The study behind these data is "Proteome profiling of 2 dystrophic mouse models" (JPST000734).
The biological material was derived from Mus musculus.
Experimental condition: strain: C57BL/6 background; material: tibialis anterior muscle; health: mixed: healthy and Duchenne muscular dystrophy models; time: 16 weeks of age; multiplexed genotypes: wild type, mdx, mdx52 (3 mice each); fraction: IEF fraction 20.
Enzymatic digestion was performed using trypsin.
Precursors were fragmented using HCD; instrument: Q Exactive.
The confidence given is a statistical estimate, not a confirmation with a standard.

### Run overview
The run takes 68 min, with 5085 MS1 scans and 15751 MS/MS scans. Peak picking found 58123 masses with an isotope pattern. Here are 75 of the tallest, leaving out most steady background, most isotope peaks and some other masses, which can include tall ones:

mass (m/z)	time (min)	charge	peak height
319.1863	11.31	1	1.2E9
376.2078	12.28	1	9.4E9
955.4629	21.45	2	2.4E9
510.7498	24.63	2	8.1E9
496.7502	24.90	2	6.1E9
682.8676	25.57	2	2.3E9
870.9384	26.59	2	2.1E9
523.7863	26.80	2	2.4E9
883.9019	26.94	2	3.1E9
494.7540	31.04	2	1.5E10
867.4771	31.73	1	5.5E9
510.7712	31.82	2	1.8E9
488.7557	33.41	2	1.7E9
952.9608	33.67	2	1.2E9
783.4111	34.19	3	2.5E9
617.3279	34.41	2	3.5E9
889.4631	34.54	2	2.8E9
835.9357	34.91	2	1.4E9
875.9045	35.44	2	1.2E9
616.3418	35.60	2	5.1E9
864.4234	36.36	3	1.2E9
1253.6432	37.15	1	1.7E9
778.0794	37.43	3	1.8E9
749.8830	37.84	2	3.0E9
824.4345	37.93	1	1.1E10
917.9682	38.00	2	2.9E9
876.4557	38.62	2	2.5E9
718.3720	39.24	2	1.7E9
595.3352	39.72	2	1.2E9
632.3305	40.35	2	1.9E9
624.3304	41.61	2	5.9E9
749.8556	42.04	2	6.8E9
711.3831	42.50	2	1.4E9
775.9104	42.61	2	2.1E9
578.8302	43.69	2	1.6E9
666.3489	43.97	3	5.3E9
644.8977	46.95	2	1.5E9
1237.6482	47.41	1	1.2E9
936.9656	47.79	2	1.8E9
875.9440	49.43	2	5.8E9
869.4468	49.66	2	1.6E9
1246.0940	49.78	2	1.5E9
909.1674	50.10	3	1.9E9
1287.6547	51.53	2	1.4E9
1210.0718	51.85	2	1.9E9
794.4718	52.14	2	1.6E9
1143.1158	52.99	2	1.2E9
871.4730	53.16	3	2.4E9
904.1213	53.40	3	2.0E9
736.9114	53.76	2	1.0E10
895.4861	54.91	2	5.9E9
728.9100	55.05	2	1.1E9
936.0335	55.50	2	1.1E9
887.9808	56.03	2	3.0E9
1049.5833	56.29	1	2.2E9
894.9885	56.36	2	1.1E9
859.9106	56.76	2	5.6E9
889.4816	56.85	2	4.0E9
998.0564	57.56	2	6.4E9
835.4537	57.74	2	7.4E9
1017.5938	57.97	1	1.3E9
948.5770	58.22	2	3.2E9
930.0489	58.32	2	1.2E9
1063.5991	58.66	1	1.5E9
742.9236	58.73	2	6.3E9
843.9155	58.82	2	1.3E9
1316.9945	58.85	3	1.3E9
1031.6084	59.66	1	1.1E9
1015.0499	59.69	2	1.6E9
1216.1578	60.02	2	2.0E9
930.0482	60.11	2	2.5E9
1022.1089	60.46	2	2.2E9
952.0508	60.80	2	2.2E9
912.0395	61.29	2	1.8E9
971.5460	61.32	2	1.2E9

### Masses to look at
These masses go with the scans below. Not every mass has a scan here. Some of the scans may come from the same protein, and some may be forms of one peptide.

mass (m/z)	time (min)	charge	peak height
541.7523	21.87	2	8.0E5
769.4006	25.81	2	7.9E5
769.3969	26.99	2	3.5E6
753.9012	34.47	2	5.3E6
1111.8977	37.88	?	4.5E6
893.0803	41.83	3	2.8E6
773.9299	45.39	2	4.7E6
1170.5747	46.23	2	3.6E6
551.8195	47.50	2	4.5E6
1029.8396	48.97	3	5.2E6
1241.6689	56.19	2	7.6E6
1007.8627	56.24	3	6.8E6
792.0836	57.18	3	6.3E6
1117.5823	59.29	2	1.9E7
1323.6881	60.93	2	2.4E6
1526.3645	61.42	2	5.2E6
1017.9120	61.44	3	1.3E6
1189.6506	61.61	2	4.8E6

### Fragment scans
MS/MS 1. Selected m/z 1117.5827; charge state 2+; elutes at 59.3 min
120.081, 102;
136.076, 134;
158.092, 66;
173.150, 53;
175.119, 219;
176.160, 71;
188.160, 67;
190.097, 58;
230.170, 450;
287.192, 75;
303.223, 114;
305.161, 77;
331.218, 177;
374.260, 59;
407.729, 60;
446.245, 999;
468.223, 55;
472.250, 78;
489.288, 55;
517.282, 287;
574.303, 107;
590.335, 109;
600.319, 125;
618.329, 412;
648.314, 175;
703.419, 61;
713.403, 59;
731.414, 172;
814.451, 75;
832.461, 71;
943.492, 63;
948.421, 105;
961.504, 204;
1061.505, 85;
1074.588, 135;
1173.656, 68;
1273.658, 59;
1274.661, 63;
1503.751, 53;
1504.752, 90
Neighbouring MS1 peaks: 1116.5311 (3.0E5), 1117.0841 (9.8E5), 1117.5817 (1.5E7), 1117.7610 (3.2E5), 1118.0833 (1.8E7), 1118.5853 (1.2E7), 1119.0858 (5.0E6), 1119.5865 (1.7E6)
Sequence: [TMT6plex]-TN[Deamidated]ATITELVIGNEYYFR
Probability correct: 99%
From: Myosin-binding protein C, slow-type (Mybpc1, Q6P6L5)
Explained peaks:
120.081, 102 [imm F];
136.076, 134 [imm Y];
158.092, 66 [y1-NH3];
173.150, 53 [none];
175.119, 219 [y1];
176.160, 71 [none];
188.160, 67 [none];
190.097, 58 [none];
230.170, 450 [cleaved tag];
287.192, 75 [none];
303.223, 114 [a1];
305.161, 77 [y2-NH3];
331.218, 177 [b1];
374.260, 59 [none];
407.729, 60 [none];
446.245, 999 [b2];
468.223, 55 [y3-NH3];
472.250, 78 [none];
489.288, 55 [a3];
517.282, 287 [b3];
574.303, 107 [none];
590.335, 109 [a4];
600.319, 125 [b4-H2O];
618.329, 412 [b4];
648.314, 175 [y4];
703.419, 61 [a5];
713.403, 59 [b5-H2O];
731.414, 172 [b5];
814.451, 75 [b6-H2O];
832.461, 71 [b6];
943.492, 63 [b7-H2O];
948.421, 105 [y7];
961.504, 204 [b7];
1061.505, 85 [y8];
1074.588, 135 [b8];
1173.656, 68 [b9];
1273.658, 59 [y10];
1274.661, 63 [y10 13C];
1503.751, 53 [y12];
1504.752, 90 [y12 13C]

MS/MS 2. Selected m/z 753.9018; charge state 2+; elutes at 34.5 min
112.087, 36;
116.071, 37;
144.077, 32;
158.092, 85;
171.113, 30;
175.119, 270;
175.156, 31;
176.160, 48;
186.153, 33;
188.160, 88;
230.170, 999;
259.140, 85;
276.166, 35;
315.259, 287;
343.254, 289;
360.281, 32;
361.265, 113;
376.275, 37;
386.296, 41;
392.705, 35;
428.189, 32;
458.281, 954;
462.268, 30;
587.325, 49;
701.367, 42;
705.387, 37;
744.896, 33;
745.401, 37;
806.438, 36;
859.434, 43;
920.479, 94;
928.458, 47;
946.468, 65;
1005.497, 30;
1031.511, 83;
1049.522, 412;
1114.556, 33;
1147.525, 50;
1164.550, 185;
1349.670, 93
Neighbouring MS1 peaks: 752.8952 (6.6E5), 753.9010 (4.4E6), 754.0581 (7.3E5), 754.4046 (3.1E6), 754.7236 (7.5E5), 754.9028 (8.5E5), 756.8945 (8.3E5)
Sequence: [TMT6plex]-IN[Deamidated]ENTGSVSVTR
Probability correct: 99%
From: Cadherin-13 (Cdh13, Q9WTR5)
Explained peaks:
112.087, 36 [imm R-NH3];
116.071, 37 [none];
144.077, 32 [none];
158.092, 85 [y1-NH3];
171.113, 30 [none];
175.119, 270 [y1];
175.156, 31 [none];
176.160, 48 [none];
186.153, 33 [none];
188.160, 88 [none];
230.170, 999 [cleaved tag];
259.140, 85 [y2-NH3];
276.166, 35 [y2];
315.259, 287 [a1];
343.254, 289 [b1];
360.281, 32 [none];
361.265, 113 [none];
376.275, 37 [none];
386.296, 41 [none];
392.705, 35 [none];
428.189, 32 [none];
458.281, 954 [b2];
462.268, 30 [y4];
587.325, 49 [b3];
701.367, 42 [b4];
705.387, 37 [y7];
744.896, 33 [prec-H2O²⁺];
745.401, 37 [prec-H2O²⁺ 13C];
806.438, 36 [y8];
859.434, 43 [b6];
920.479, 94 [y9];
928.458, 47 [b7-H2O];
946.468, 65 [b7];
1005.497, 30 [none];
1031.511, 83 [y10-H2O];
1049.522, 412 [y10];
1114.556, 33 [b9-H2O];
1147.525, 50 [y11-NH3];
1164.550, 185 [y11];
1349.670, 93 [none]

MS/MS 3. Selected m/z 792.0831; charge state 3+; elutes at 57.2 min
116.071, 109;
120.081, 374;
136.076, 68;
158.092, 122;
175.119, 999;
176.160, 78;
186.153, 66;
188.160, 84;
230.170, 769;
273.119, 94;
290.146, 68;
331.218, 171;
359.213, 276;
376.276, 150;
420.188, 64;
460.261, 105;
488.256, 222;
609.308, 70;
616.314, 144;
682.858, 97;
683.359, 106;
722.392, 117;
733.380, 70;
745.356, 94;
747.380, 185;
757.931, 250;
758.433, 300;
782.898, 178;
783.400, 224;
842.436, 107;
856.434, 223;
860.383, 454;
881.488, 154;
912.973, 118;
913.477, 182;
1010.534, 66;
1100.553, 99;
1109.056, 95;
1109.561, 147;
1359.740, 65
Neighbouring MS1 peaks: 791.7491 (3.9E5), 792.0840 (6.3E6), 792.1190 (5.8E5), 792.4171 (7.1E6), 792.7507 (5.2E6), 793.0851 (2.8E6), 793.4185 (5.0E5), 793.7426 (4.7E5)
Sequence: [TMT6plex]-EQ[Deamidated]QEDFK[TMT6plex]EAFLLFDR
Probability correct: 98%
From: Myosin light chain 1/3, skeletal muscle isoform (Myl1, P05977)
Explained peaks:
116.071, 109 [none];
120.081, 374 [imm F];
136.076, 68 [none];
158.092, 122 [y1-NH3];
175.119, 999 [y1];
176.160, 78 [none];
186.153, 66 [none];
188.160, 84 [none];
230.170, 769 [cleaved tag];
273.119, 94 [y2-NH3];
290.146, 68 [y2];
331.218, 171 [a1];
359.213, 276 [b1];
376.276, 150 [none];
420.188, 64 [y3-NH3];
460.261, 105 [a2];
488.256, 222 [b2];
609.308, 70 [none];
616.314, 144 [b3];
682.858, 97 [b7²⁺];
683.359, 106 [b7²⁺ 13C];
722.392, 117 [none];
733.380, 70 [none];
745.356, 94 [b4];
747.380, 185 [b8²⁺];
757.931, 250 [y10²⁺];
758.433, 300 [y10²⁺ 13C];
782.898, 178 [b9²⁺];
783.400, 224 [b9²⁺ 13C];
842.436, 107 [none];
856.434, 223 [b10²⁺];
860.383, 454 [b5];
881.488, 154 [y7];
912.973, 118 [b11²⁺];
913.477, 182 [b11²⁺ 13C];
1010.534, 66 [y8];
1100.553, 99 [none];
1109.056, 95 [none];
1109.561, 147 [none];
1359.740, 65 [none]

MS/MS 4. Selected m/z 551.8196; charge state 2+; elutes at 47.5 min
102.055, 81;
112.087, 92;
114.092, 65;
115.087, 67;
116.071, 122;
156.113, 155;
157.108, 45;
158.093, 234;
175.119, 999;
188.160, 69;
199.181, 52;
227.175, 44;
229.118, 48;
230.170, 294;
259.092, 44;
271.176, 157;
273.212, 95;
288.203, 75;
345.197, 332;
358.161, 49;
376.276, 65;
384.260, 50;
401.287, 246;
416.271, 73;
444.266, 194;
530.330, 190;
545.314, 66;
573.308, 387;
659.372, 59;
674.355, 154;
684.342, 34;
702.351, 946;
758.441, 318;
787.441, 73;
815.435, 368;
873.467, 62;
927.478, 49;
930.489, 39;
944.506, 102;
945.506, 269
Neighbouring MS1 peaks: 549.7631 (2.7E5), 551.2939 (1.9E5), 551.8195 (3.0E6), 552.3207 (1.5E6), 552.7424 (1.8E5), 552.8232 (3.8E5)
Sequence: [TMT6plex]-DVEELLR
Probability correct: 99%
From: Proline-serine-threonine phosphatase-interacting protein 1 (Pstpip1, P97814)
Explained peaks:
102.055, 81 [imm E];
112.087, 92 [imm R-NH3];
114.092, 65 [none];
115.087, 67 [none];
116.071, 122 [none];
156.113, 155 [none];
157.108, 45 [y1-H2O];
158.093, 234 [y1-NH3];
175.119, 999 [y1];
188.160, 69 [none];
199.181, 52 [internal LL-CO];
227.175, 44 [internal LL];
229.118, 48 [internal VE];
230.170, 294 [cleaved tag];
259.092, 44 [internal EE];
271.176, 157 [y2-NH3];
273.212, 95 [none];
288.203, 75 [y2];
345.197, 332 [b1];
358.161, 49 [internal VEE];
376.276, 65 [none];
384.260, 50 [y3-NH3];
401.287, 246 [y3];
416.271, 73 [a2];
444.266, 194 [b2];
530.330, 190 [y4];
545.314, 66 [a3];
573.308, 387 [b3];
659.372, 59 [y5];
674.355, 154 [a4];
684.342, 34 [b4-H2O];
702.351, 946 [b4];
758.441, 318 [y6];
787.441, 73 [a5];
815.435, 368 [b5];
873.467, 62 [none];
927.478, 49 [none];
930.489, 39 [none];
944.506, 102 [none];
945.506, 269 [none]

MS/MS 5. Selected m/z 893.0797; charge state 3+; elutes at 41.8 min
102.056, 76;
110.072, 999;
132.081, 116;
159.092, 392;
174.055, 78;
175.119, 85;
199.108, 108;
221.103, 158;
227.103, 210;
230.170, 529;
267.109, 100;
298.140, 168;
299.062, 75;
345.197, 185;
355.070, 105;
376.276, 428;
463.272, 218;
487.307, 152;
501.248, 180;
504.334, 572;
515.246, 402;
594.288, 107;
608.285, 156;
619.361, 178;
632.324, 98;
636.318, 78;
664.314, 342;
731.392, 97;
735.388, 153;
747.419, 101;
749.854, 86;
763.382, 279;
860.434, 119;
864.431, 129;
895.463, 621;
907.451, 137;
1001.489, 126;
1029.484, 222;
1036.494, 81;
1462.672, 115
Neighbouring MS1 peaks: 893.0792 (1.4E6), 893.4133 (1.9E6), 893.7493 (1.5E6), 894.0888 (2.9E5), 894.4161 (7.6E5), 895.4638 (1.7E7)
Sequence: no confident match

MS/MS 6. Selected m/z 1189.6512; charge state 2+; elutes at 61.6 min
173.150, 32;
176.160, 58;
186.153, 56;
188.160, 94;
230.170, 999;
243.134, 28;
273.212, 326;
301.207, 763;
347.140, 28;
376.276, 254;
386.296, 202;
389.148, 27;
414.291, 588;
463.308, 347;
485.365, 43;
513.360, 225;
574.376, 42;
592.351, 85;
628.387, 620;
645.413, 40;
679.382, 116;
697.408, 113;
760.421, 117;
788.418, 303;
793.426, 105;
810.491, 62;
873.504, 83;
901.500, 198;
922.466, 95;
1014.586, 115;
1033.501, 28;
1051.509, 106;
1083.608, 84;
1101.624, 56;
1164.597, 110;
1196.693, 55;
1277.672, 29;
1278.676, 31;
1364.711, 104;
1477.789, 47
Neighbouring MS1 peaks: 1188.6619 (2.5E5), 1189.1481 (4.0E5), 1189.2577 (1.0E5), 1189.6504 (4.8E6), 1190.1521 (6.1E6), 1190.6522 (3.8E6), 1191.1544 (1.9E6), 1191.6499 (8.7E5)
Sequence: [TMT6plex]-AIVDC[Carbamidomethyl]IISIIEENSESK[TMT6plex]
Probability correct: 99%
From: Coatomer subunit gamma-1 (Copg1, Q9QZE5)
Explained peaks:
173.150, 32 [none];
176.160, 58 [none];
186.153, 56 [none];
188.160, 94 [none];
230.170, 999 [cleaved tag];
243.134, 28 [internal IE];
273.212, 326 [a1];
301.207, 763 [b1];
347.140, 28 [none];
376.276, 254 [y1];
386.296, 202 [a2];
389.148, 27 [internal DC[Carbamidomethyl]I];
414.291, 588 [b2];
463.308, 347 [y2];
485.365, 43 [a3];
513.360, 225 [b3];
574.376, 42 [none];
592.351, 85 [y3];
628.387, 620 [b4];
645.413, 40 [none];
679.382, 116 [y4];
697.408, 113 [none];
760.421, 117 [a5];
788.418, 303 [b5];
793.426, 105 [y5];
810.491, 62 [none];
873.504, 83 [a6];
901.500, 198 [b6];
922.466, 95 [y6];
1014.586, 115 [b7];
1033.501, 28 [y7-H2O];
1051.509, 106 [y7];
1083.608, 84 [b8-H2O];
1101.624, 56 [b8];
1164.597, 110 [y8];
1196.693, 55 [b9-H2O];
1277.672, 29 [y9];
1278.676, 31 [y9 13C];
1364.711, 104 [y10];
1477.789, 47 [y11]

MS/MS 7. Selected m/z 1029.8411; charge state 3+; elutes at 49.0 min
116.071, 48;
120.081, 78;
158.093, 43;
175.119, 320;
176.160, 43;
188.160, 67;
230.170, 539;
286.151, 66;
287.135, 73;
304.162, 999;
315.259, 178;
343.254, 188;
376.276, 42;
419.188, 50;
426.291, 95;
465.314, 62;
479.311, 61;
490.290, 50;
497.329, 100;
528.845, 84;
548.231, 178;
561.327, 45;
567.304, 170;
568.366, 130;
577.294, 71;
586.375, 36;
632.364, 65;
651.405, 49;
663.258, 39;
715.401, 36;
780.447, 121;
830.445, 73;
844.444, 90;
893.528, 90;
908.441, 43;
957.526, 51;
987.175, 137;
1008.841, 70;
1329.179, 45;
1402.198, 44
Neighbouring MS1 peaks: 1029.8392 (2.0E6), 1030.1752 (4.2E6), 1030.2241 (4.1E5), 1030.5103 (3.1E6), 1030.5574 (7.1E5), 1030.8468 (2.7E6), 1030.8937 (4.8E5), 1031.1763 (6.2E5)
Sequence: [TMT6plex]-LM[Oxidation]AAM[Oxidation]EIFSAQQQEDIK[TMT6plex]DEDER
Probability correct: 99%
From: FAS-associated factor 1 (Faf1, P54731)
Explained peaks:
116.071, 48 [none];
120.081, 78 [imm F];
158.093, 43 [y1-NH3];
175.119, 320 [y1];
176.160, 43 [none];
188.160, 67 [none];
230.170, 539 [cleaved tag];
286.151, 66 [y2-H2O];
287.135, 73 [y2-NH3];
304.162, 999 [y2];
315.259, 178 [a1];
343.254, 188 [b1];
376.276, 42 [none];
419.188, 50 [y3];
426.291, 95 [b2-CH4SO];
465.314, 62 [none];
479.311, 61 [none];
490.290, 50 [b2];
497.329, 100 [b3-CH4SO];
528.845, 84 [none];
548.231, 178 [y4];
561.327, 45 [b3];
567.304, 170 [y7²⁺];
568.366, 130 [b4-CH4SO];
577.294, 71 [none];
586.375, 36 [internal DIK[TMT6plex]];
632.364, 65 [b4];
651.405, 49 [none];
663.258, 39 [y5];
715.401, 36 [b5-CH4SO];
780.447, 121 [none];
830.445, 73 [none];
844.444, 90 [b6-CH4SO];
893.528, 90 [none];
908.441, 43 [b6];
957.526, 51 [b7-CH4SO];
987.175, 137 [none];
1008.841, 70 [none];
1329.179, 45 [none];
1402.198, 44 [none]

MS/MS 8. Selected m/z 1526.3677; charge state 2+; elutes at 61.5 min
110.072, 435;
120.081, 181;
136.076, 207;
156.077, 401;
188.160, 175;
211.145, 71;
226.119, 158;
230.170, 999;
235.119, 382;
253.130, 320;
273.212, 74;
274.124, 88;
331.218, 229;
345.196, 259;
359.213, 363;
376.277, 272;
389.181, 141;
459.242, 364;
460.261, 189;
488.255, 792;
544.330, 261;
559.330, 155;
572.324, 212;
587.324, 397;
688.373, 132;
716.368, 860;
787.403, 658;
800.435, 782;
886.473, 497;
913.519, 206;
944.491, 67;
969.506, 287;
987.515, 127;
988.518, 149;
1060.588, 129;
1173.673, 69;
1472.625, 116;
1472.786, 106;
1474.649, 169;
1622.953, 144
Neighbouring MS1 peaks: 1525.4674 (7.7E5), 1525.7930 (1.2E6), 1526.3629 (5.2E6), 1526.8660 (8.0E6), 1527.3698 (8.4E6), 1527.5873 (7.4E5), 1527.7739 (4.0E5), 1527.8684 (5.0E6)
Sequence: [TMT6plex]-EEVEAVTIVETPPLVVVGVVGYVATPR
Probability correct: 90%
From: Large ribosomal subunit protein uL3-like (Rpl3l, E9PWZ3)
Explained peaks:
110.072, 435 [none];
120.081, 181 [none];
136.076, 207 [imm Y];
156.077, 401 [none];
188.160, 175 [none];
211.145, 71 [internal PL];
226.119, 158 [none];
230.170, 999 [cleaved tag];
235.119, 382 [none];
253.130, 320 [none];
273.212, 74 [none];
274.124, 88 [none];
331.218, 229 [a1];
345.196, 259 [none];
359.213, 363 [b1];
376.277, 272 [none];
389.181, 141 [none];
459.242, 364 [none];
460.261, 189 [a2];
488.255, 792 [b2];
544.330, 261 [none];
559.330, 155 [a3];
572.324, 212 [none];
587.324, 397 [b3];
688.373, 132 [y6-H2O];
716.368, 860 [b4];
787.403, 658 [b5];
800.435, 782 [none];
886.473, 497 [b6];
913.519, 206 [none];
944.491, 67 [none];
969.506, 287 [b7-H2O];
987.515, 127 [b7];
988.518, 149 [b7 13C];
1060.588, 129 [none];
1173.673, 69 [none];
1472.625, 116 [none];
1472.786, 106 [none];
1474.649, 169 [none];
1622.953, 144 [y16]

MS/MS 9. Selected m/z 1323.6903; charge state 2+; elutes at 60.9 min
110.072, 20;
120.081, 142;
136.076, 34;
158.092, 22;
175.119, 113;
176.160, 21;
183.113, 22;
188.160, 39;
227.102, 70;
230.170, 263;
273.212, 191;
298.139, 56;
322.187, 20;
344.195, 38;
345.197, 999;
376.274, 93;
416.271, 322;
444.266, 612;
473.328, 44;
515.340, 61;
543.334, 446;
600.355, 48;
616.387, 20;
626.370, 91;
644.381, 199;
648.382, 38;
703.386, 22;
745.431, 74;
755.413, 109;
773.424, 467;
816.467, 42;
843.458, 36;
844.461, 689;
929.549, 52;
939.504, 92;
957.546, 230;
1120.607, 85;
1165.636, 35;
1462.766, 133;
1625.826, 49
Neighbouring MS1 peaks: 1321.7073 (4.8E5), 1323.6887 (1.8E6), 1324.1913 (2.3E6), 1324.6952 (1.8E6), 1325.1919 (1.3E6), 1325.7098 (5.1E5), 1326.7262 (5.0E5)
Sequence: [TMT6plex]-DVVTEAIYPEAVTM[Oxidation]FSVNLFR
Probability correct: 99%
From: Serine/threonine-protein phosphatase 2A 56 kDa regulatory subunit (Ppp2r5d, Q7TNL5)
Explained peaks:
110.072, 20 [none];
120.081, 142 [imm F];
136.076, 34 [imm Y];
158.092, 22 [y1-NH3];
175.119, 113 [y1];
176.160, 21 [none];
183.113, 22 [none];
188.160, 39 [none];
227.102, 70 [internal PE];
230.170, 263 [cleaved tag];
273.212, 191 [none];
298.139, 56 [internal PEA];
322.187, 20 [y2];
344.195, 38 [none];
345.197, 999 [b1];
376.274, 93 [none];
416.271, 322 [a2];
444.266, 612 [b2];
473.328, 44 [none];
515.340, 61 [a3];
543.334, 446 [b3];
600.355, 48 [none];
616.387, 20 [a4];
626.370, 91 [b4-H2O];
644.381, 199 [b4];
648.382, 38 [y5];
703.386, 22 [none];
745.431, 74 [a5];
755.413, 109 [b5-H2O];
773.424, 467 [b5];
816.467, 42 [a6];
843.458, 36 [none];
844.461, 689 [b6];
929.549, 52 [a7];
939.504, 92 [none];
957.546, 230 [b7];
1120.607, 85 [b8];
1165.636, 35 [y10-CH4SO];
1462.766, 133 [y13-CH4SO];
1625.826, 49 [y14-CH4SO]

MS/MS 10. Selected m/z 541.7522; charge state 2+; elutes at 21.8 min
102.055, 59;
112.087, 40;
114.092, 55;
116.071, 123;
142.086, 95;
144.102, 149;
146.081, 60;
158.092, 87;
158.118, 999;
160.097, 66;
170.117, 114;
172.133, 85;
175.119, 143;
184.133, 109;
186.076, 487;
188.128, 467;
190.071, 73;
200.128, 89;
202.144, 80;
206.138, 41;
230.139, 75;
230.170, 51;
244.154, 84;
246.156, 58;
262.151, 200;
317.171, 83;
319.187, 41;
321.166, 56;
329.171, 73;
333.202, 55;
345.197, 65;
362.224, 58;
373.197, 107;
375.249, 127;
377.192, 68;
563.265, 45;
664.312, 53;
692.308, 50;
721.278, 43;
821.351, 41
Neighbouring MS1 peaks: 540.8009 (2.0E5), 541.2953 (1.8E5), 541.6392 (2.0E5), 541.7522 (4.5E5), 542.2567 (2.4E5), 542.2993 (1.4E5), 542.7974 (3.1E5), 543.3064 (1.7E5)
Sequence: [TMT6plex]-DMSEESR
Probability correct: 90%
From: Intraflagellar transport protein 140 homolog (Ift140, E9PY46)
Explained peaks:
102.055, 59 [imm E];
112.087, 40 [imm R-NH3];
114.092, 55 [none];
116.071, 123 [none];
142.086, 95 [none];
144.102, 149 [none];
146.081, 60 [none];
158.092, 87 [y1-NH3];
158.118, 999 [none];
160.097, 66 [none];
170.117, 114 [none];
172.133, 85 [none];
175.119, 143 [y1];
184.133, 109 [none];
186.076, 487 [none];
188.128, 467 [none];
190.071, 73 [none];
200.128, 89 [none];
202.144, 80 [none];
206.138, 41 [none];
230.139, 75 [none];
230.170, 51 [cleaved tag];
244.154, 84 [none];
246.156, 58 [none];
262.151, 200 [y2];
317.171, 83 [none];
319.187, 41 [none];
321.166, 56 [none];
329.171, 73 [none];
333.202, 55 [none];
345.197, 65 [b1];
362.224, 58 [none];
373.197, 107 [none];
375.249, 127 [none];
377.192, 68 [none];
563.265, 45 [b3];
664.312, 53 [a4];
692.308, 50 [b4];
721.278, 43 [y6-NH3];
821.351, 41 [b5]

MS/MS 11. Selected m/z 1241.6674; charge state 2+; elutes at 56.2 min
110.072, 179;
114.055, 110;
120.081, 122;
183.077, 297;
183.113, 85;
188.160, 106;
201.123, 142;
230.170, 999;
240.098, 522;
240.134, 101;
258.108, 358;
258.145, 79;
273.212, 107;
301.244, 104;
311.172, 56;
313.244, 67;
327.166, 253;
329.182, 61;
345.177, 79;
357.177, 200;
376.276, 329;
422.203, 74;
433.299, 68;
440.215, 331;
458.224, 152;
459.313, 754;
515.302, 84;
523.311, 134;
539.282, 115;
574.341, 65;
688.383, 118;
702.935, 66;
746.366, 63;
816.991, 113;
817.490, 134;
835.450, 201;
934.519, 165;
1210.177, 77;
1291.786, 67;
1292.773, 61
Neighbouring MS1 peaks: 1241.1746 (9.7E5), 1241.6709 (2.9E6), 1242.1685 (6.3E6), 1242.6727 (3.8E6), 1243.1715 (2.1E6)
Sequence: [Acetyl]-ASGVTVNDEVIK[TMT6plex]VFNDM[Oxidation]K[TMT6plex]
Probability correct: 90%
From: Cofilin-2 (Cfl2, P45591)
Explained peaks:
110.072, 179 [none];
114.055, 110 [b1];
120.081, 122 [imm F];
183.077, 297 [b2-H2O];
183.113, 85 [none];
188.160, 106 [none];
201.123, 142 [none];
230.170, 999 [cleaved tag];
240.098, 522 [b3-H2O];
240.134, 101 [internal GVT-H2O];
258.108, 358 [b3];
258.145, 79 [internal GVT];
273.212, 107 [none];
301.244, 104 [none];
311.172, 56 [none];
313.244, 67 [none];
327.166, 253 [none];
329.182, 61 [a4];
345.177, 79 [internal SGVT];
357.177, 200 [b4];
376.276, 329 [y1];
422.203, 74 [none];
433.299, 68 [none];
440.215, 331 [b5-H2O];
458.224, 152 [b5];
459.313, 754 [y2-CH4SO];
515.302, 84 [none];
523.311, 134 [y2];
539.282, 115 [b6-H2O];
574.341, 65 [y3-CH4SO];
688.383, 118 [y4-CH4SO];
702.935, 66 [none];
746.366, 63 [none];
816.991, 113 [none];
817.490, 134 [none];
835.450, 201 [y5-CH4SO];
934.519, 165 [y6-CH4SO];
1210.177, 77 [none];
1291.786, 67 [none];
1292.773, 61 [none]

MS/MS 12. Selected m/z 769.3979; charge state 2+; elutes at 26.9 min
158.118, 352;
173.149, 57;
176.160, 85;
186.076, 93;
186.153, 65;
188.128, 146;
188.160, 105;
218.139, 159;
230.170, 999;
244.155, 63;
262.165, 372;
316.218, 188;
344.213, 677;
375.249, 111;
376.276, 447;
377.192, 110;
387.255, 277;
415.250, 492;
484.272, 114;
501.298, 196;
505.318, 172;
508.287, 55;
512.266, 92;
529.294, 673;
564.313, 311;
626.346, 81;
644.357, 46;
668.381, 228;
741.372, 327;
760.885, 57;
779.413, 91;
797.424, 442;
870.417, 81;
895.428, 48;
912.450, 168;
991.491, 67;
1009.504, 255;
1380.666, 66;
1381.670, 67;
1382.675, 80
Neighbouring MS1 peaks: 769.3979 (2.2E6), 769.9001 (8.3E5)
Sequence: [TMT6plex]-NANPN[Deamidated]EYEK[TMT6plex]
Probability correct: 99%
From: Myosin-binding protein C, slow-type (Mybpc1, Q6P6L5)
Explained peaks:
158.118, 352 [none];
173.149, 57 [none];
176.160, 85 [none];
186.076, 93 [none];
186.153, 65 [none];
188.128, 146 [none];
188.160, 105 [none];
218.139, 159 [none];
230.170, 999 [cleaved tag];
244.155, 63 [none];
262.165, 372 [none];
316.218, 188 [a1];
344.213, 677 [b1];
375.249, 111 [none];
376.276, 447 [y1];
377.192, 110 [none];
387.255, 277 [a2];
415.250, 492 [b2];
484.272, 114 [none];
501.298, 196 [a3];
505.318, 172 [y2];
508.287, 55 [none];
512.266, 92 [b3-NH3];
529.294, 673 [b3];
564.313, 311 [none];
626.346, 81 [b4];
644.357, 46 [none];
668.381, 228 [y3];
741.372, 327 [b5];
760.885, 57 [prec-NH3²⁺];
779.413, 91 [y4-H2O];
797.424, 442 [y4];
870.417, 81 [b6];
895.428, 48 [y5-NH3];
912.450, 168 [y5];
991.491, 67 [y6-H2O];
1009.504, 255 [y6];
1380.666, 66 [none];
1381.670, 67 [none];
1382.675, 80 [none]

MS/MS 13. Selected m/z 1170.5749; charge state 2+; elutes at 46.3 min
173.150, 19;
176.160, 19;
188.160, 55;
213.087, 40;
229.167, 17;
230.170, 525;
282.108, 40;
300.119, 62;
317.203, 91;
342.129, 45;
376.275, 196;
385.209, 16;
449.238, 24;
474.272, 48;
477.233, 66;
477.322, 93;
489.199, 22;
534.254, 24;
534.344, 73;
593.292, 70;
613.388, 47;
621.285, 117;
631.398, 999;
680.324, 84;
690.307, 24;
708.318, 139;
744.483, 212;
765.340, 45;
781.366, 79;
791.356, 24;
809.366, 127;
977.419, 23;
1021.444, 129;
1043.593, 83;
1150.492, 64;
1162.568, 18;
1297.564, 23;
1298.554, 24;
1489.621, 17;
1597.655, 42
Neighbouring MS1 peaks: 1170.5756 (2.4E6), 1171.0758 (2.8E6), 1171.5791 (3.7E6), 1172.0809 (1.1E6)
Sequence: [TMT6plex]-SC[Carbamidomethyl]GSSTPDEFPSDIPGTK[TMT6plex]
Probability correct: 99%
From: Eukaryotic translation initiation factor 2 subunit 3, Y-linked (Eif2s3y, Q9Z0N2)
Explained peaks:
173.150, 19 [none];
176.160, 19 [none];
188.160, 55 [none];
213.087, 40 [internal PD];
229.167, 17 [none];
230.170, 525 [cleaved tag];
282.108, 40 [internal PSD-H2O];
300.119, 62 [internal PSD];
317.203, 91 [b1];
342.129, 45 [internal PDE];
376.275, 196 [y1];
385.209, 16 [none];
449.238, 24 [a2];
474.272, 48 [none];
477.233, 66 [b2];
477.322, 93 [y2];
489.199, 22 [internal PDEF];
534.254, 24 [b3];
534.344, 73 [y3];
593.292, 70 [a4];
613.388, 47 [y4-H2O];
621.285, 117 [b4];
631.398, 999 [y4];
680.324, 84 [a5];
690.307, 24 [b5-H2O];
708.318, 139 [b5];
744.483, 212 [y5];
765.340, 45 [none];
781.366, 79 [a6];
791.356, 24 [b6-H2O];
809.366, 127 [b6];
977.419, 23 [none];
1021.444, 129 [b8];
1043.593, 83 [y8];
1150.492, 64 [b9];
1162.568, 18 [none];
1297.564, 23 [b10];
1298.554, 24 [none];
1489.621, 17 [none];
1597.655, 42 [none]

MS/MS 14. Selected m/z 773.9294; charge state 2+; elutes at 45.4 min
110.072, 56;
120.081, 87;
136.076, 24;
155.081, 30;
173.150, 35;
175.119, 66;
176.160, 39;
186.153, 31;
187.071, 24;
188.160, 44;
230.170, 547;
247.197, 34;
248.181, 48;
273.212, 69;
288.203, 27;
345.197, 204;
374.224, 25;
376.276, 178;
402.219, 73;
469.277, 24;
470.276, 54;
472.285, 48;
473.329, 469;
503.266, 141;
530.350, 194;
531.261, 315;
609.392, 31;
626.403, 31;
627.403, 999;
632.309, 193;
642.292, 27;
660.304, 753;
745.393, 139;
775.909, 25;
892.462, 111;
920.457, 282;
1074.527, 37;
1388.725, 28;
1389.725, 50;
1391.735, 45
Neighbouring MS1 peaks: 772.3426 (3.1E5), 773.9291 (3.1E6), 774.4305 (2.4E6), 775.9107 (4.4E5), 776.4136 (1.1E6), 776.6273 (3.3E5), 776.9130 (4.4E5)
Sequence: [TMT6plex]-N[Deamidated]GEEIFPGPK[TMT6plex]
Probability correct: 99%
From: Myosin-binding protein C, slow-type (Mybpc1, Q6P6L5)
Explained peaks:
110.072, 56 [none];
120.081, 87 [imm F];
136.076, 24 [none];
155.081, 30 [internal PG];
173.150, 35 [none];
175.119, 66 [none];
176.160, 39 [none];
186.153, 31 [none];
187.071, 24 [internal GE];
188.160, 44 [none];
230.170, 547 [cleaved tag];
247.197, 34 [none];
248.181, 48 [none];
273.212, 69 [none];
288.203, 27 [none];
345.197, 204 [b1];
374.224, 25 [a2];
376.276, 178 [y1];
402.219, 73 [b2];
469.277, 24 [none];
470.276, 54 [none];
472.285, 48 [none];
473.329, 469 [y2];
503.266, 141 [a3];
530.350, 194 [y3];
531.261, 315 [b3];
609.392, 31 [y4-H2O];
626.403, 31 [none];
627.403, 999 [y4];
632.309, 193 [a4];
642.292, 27 [b4-H2O];
660.304, 753 [b4];
745.393, 139 [none];
775.909, 25 [none];
892.462, 111 [a6];
920.457, 282 [b6];
1074.527, 37 [b8];
1388.725, 28 [none];
1389.725, 50 [none];
1391.735, 45 [none]

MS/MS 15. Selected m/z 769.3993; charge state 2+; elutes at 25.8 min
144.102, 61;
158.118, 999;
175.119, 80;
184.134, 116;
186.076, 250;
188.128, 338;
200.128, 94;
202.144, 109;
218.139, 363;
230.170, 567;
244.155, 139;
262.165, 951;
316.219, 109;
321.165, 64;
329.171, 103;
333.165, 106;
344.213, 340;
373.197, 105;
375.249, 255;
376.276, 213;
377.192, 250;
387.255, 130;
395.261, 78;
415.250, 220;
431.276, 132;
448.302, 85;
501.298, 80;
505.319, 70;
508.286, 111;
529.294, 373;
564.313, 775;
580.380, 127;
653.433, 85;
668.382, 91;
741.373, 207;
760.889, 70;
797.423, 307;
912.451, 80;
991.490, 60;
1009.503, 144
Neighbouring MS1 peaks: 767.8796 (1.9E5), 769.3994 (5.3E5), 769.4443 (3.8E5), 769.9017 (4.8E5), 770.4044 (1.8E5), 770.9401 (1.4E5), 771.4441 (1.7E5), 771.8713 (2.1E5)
Same precursor as scan 12. Shared peaks include that scan's b3, b5, y1, y2, y3, y4, y5 and y6.
Sequence: [TMT6plex]-NANPN[Deamidated]EYEK[TMT6plex]
Probability correct: 99%
From: Myosin-binding protein C, slow-type (Mybpc1, Q6P6L5)
Explained peaks:
144.102, 61 [none];
158.118, 999 [none];
175.119, 80 [none];
184.134, 116 [none];
186.076, 250 [none];
188.128, 338 [none];
200.128, 94 [none];
202.144, 109 [none];
218.139, 363 [none];
230.170, 567 [cleaved tag];
244.155, 139 [none];
262.165, 951 [none];
316.219, 109 [a1];
321.165, 64 [none];
329.171, 103 [none];
333.165, 106 [none];
344.213, 340 [b1];
373.197, 105 [none];
375.249, 255 [none];
376.276, 213 [y1];
377.192, 250 [none];
387.255, 130 [a2];
395.261, 78 [none];
415.250, 220 [b2];
431.276, 132 [none];
448.302, 85 [none];
501.298, 80 [a3];
505.319, 70 [y2];
508.286, 111 [none];
529.294, 373 [b3];
564.313, 775 [none];
580.380, 127 [none];
653.433, 85 [none];
668.382, 91 [y3];
741.373, 207 [b5];
760.889, 70 [prec-NH3²⁺];
797.423, 307 [y4];
912.451, 80 [y5];
991.490, 60 [y6-H2O];
1009.503, 144 [y6]

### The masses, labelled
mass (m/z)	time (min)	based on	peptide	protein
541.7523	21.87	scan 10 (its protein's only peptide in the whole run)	[TMT6plex]-DMSEESR	Ift140 (rests on one peptide)
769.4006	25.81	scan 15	[TMT6plex]-NANPN[Deamidated]EYEK[TMT6plex]	Mybpc1
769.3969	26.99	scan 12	[TMT6plex]-NANPN[Deamidated]EYEK[TMT6plex]	Mybpc1
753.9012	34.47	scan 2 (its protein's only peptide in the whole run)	[TMT6plex]-IN[Deamidated]ENTGSVSVTR	Cdh13 (rests on one peptide)
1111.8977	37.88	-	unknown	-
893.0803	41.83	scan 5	unknown	-
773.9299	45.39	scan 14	[TMT6plex]-N[Deamidated]GEEIFPGPK[TMT6plex]	Mybpc1
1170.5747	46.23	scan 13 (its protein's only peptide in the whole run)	[TMT6plex]-SC[Carbamidomethyl]GSSTPDEFPSDIPGTK[TMT6plex]	Eif2s3y (rests on one peptide)
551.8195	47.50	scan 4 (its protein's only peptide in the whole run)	[TMT6plex]-DVEELLR	Pstpip1 (rests on one peptide)
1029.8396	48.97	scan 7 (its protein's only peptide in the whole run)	[TMT6plex]-LM[Oxidation]AAM[Oxidation]EIFSAQQQEDIK[TMT6plex]DEDER	Faf1 (rests on one peptide)
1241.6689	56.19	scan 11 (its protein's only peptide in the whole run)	[Acetyl]-ASGVTVNDEVIK[TMT6plex]VFNDM[Oxidation]K[TMT6plex]	Cfl2 (rests on one peptide)
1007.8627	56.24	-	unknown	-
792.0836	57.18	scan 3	[TMT6plex]-EQ[Deamidated]QEDFK[TMT6plex]EAFLLFDR	Myl1
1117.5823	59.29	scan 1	[TMT6plex]-TN[Deamidated]ATITELVIGNEYYFR	Mybpc1
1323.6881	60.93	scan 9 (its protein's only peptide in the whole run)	[TMT6plex]-DVVTEAIYPEAVTM[Oxidation]FSVNLFR	Ppp2r5d (rests on one peptide)
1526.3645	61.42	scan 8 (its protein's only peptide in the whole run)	[TMT6plex]-EEVEAVTIVETPPLVVVGVVGYVATPR	Rpl3l (rests on one peptide)
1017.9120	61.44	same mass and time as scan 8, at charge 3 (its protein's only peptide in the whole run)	[TMT6plex]-EEVEAVTIVETPPLVVVGVVGYVATPR	Rpl3l (rests on one peptide)
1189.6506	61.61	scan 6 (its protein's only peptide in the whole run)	[TMT6plex]-AIVDC[Carbamidomethyl]IISIIEENSESK[TMT6plex]	Copg1 (rests on one peptide)

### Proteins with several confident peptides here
- Scans 1, 12, 14 and 15: 3 peptides of Myosin-binding protein C, slow-type (Mybpc1, Q6P6L5). These scans cover residues 217-225, 378-387 and 971-987 of its 1124 residues.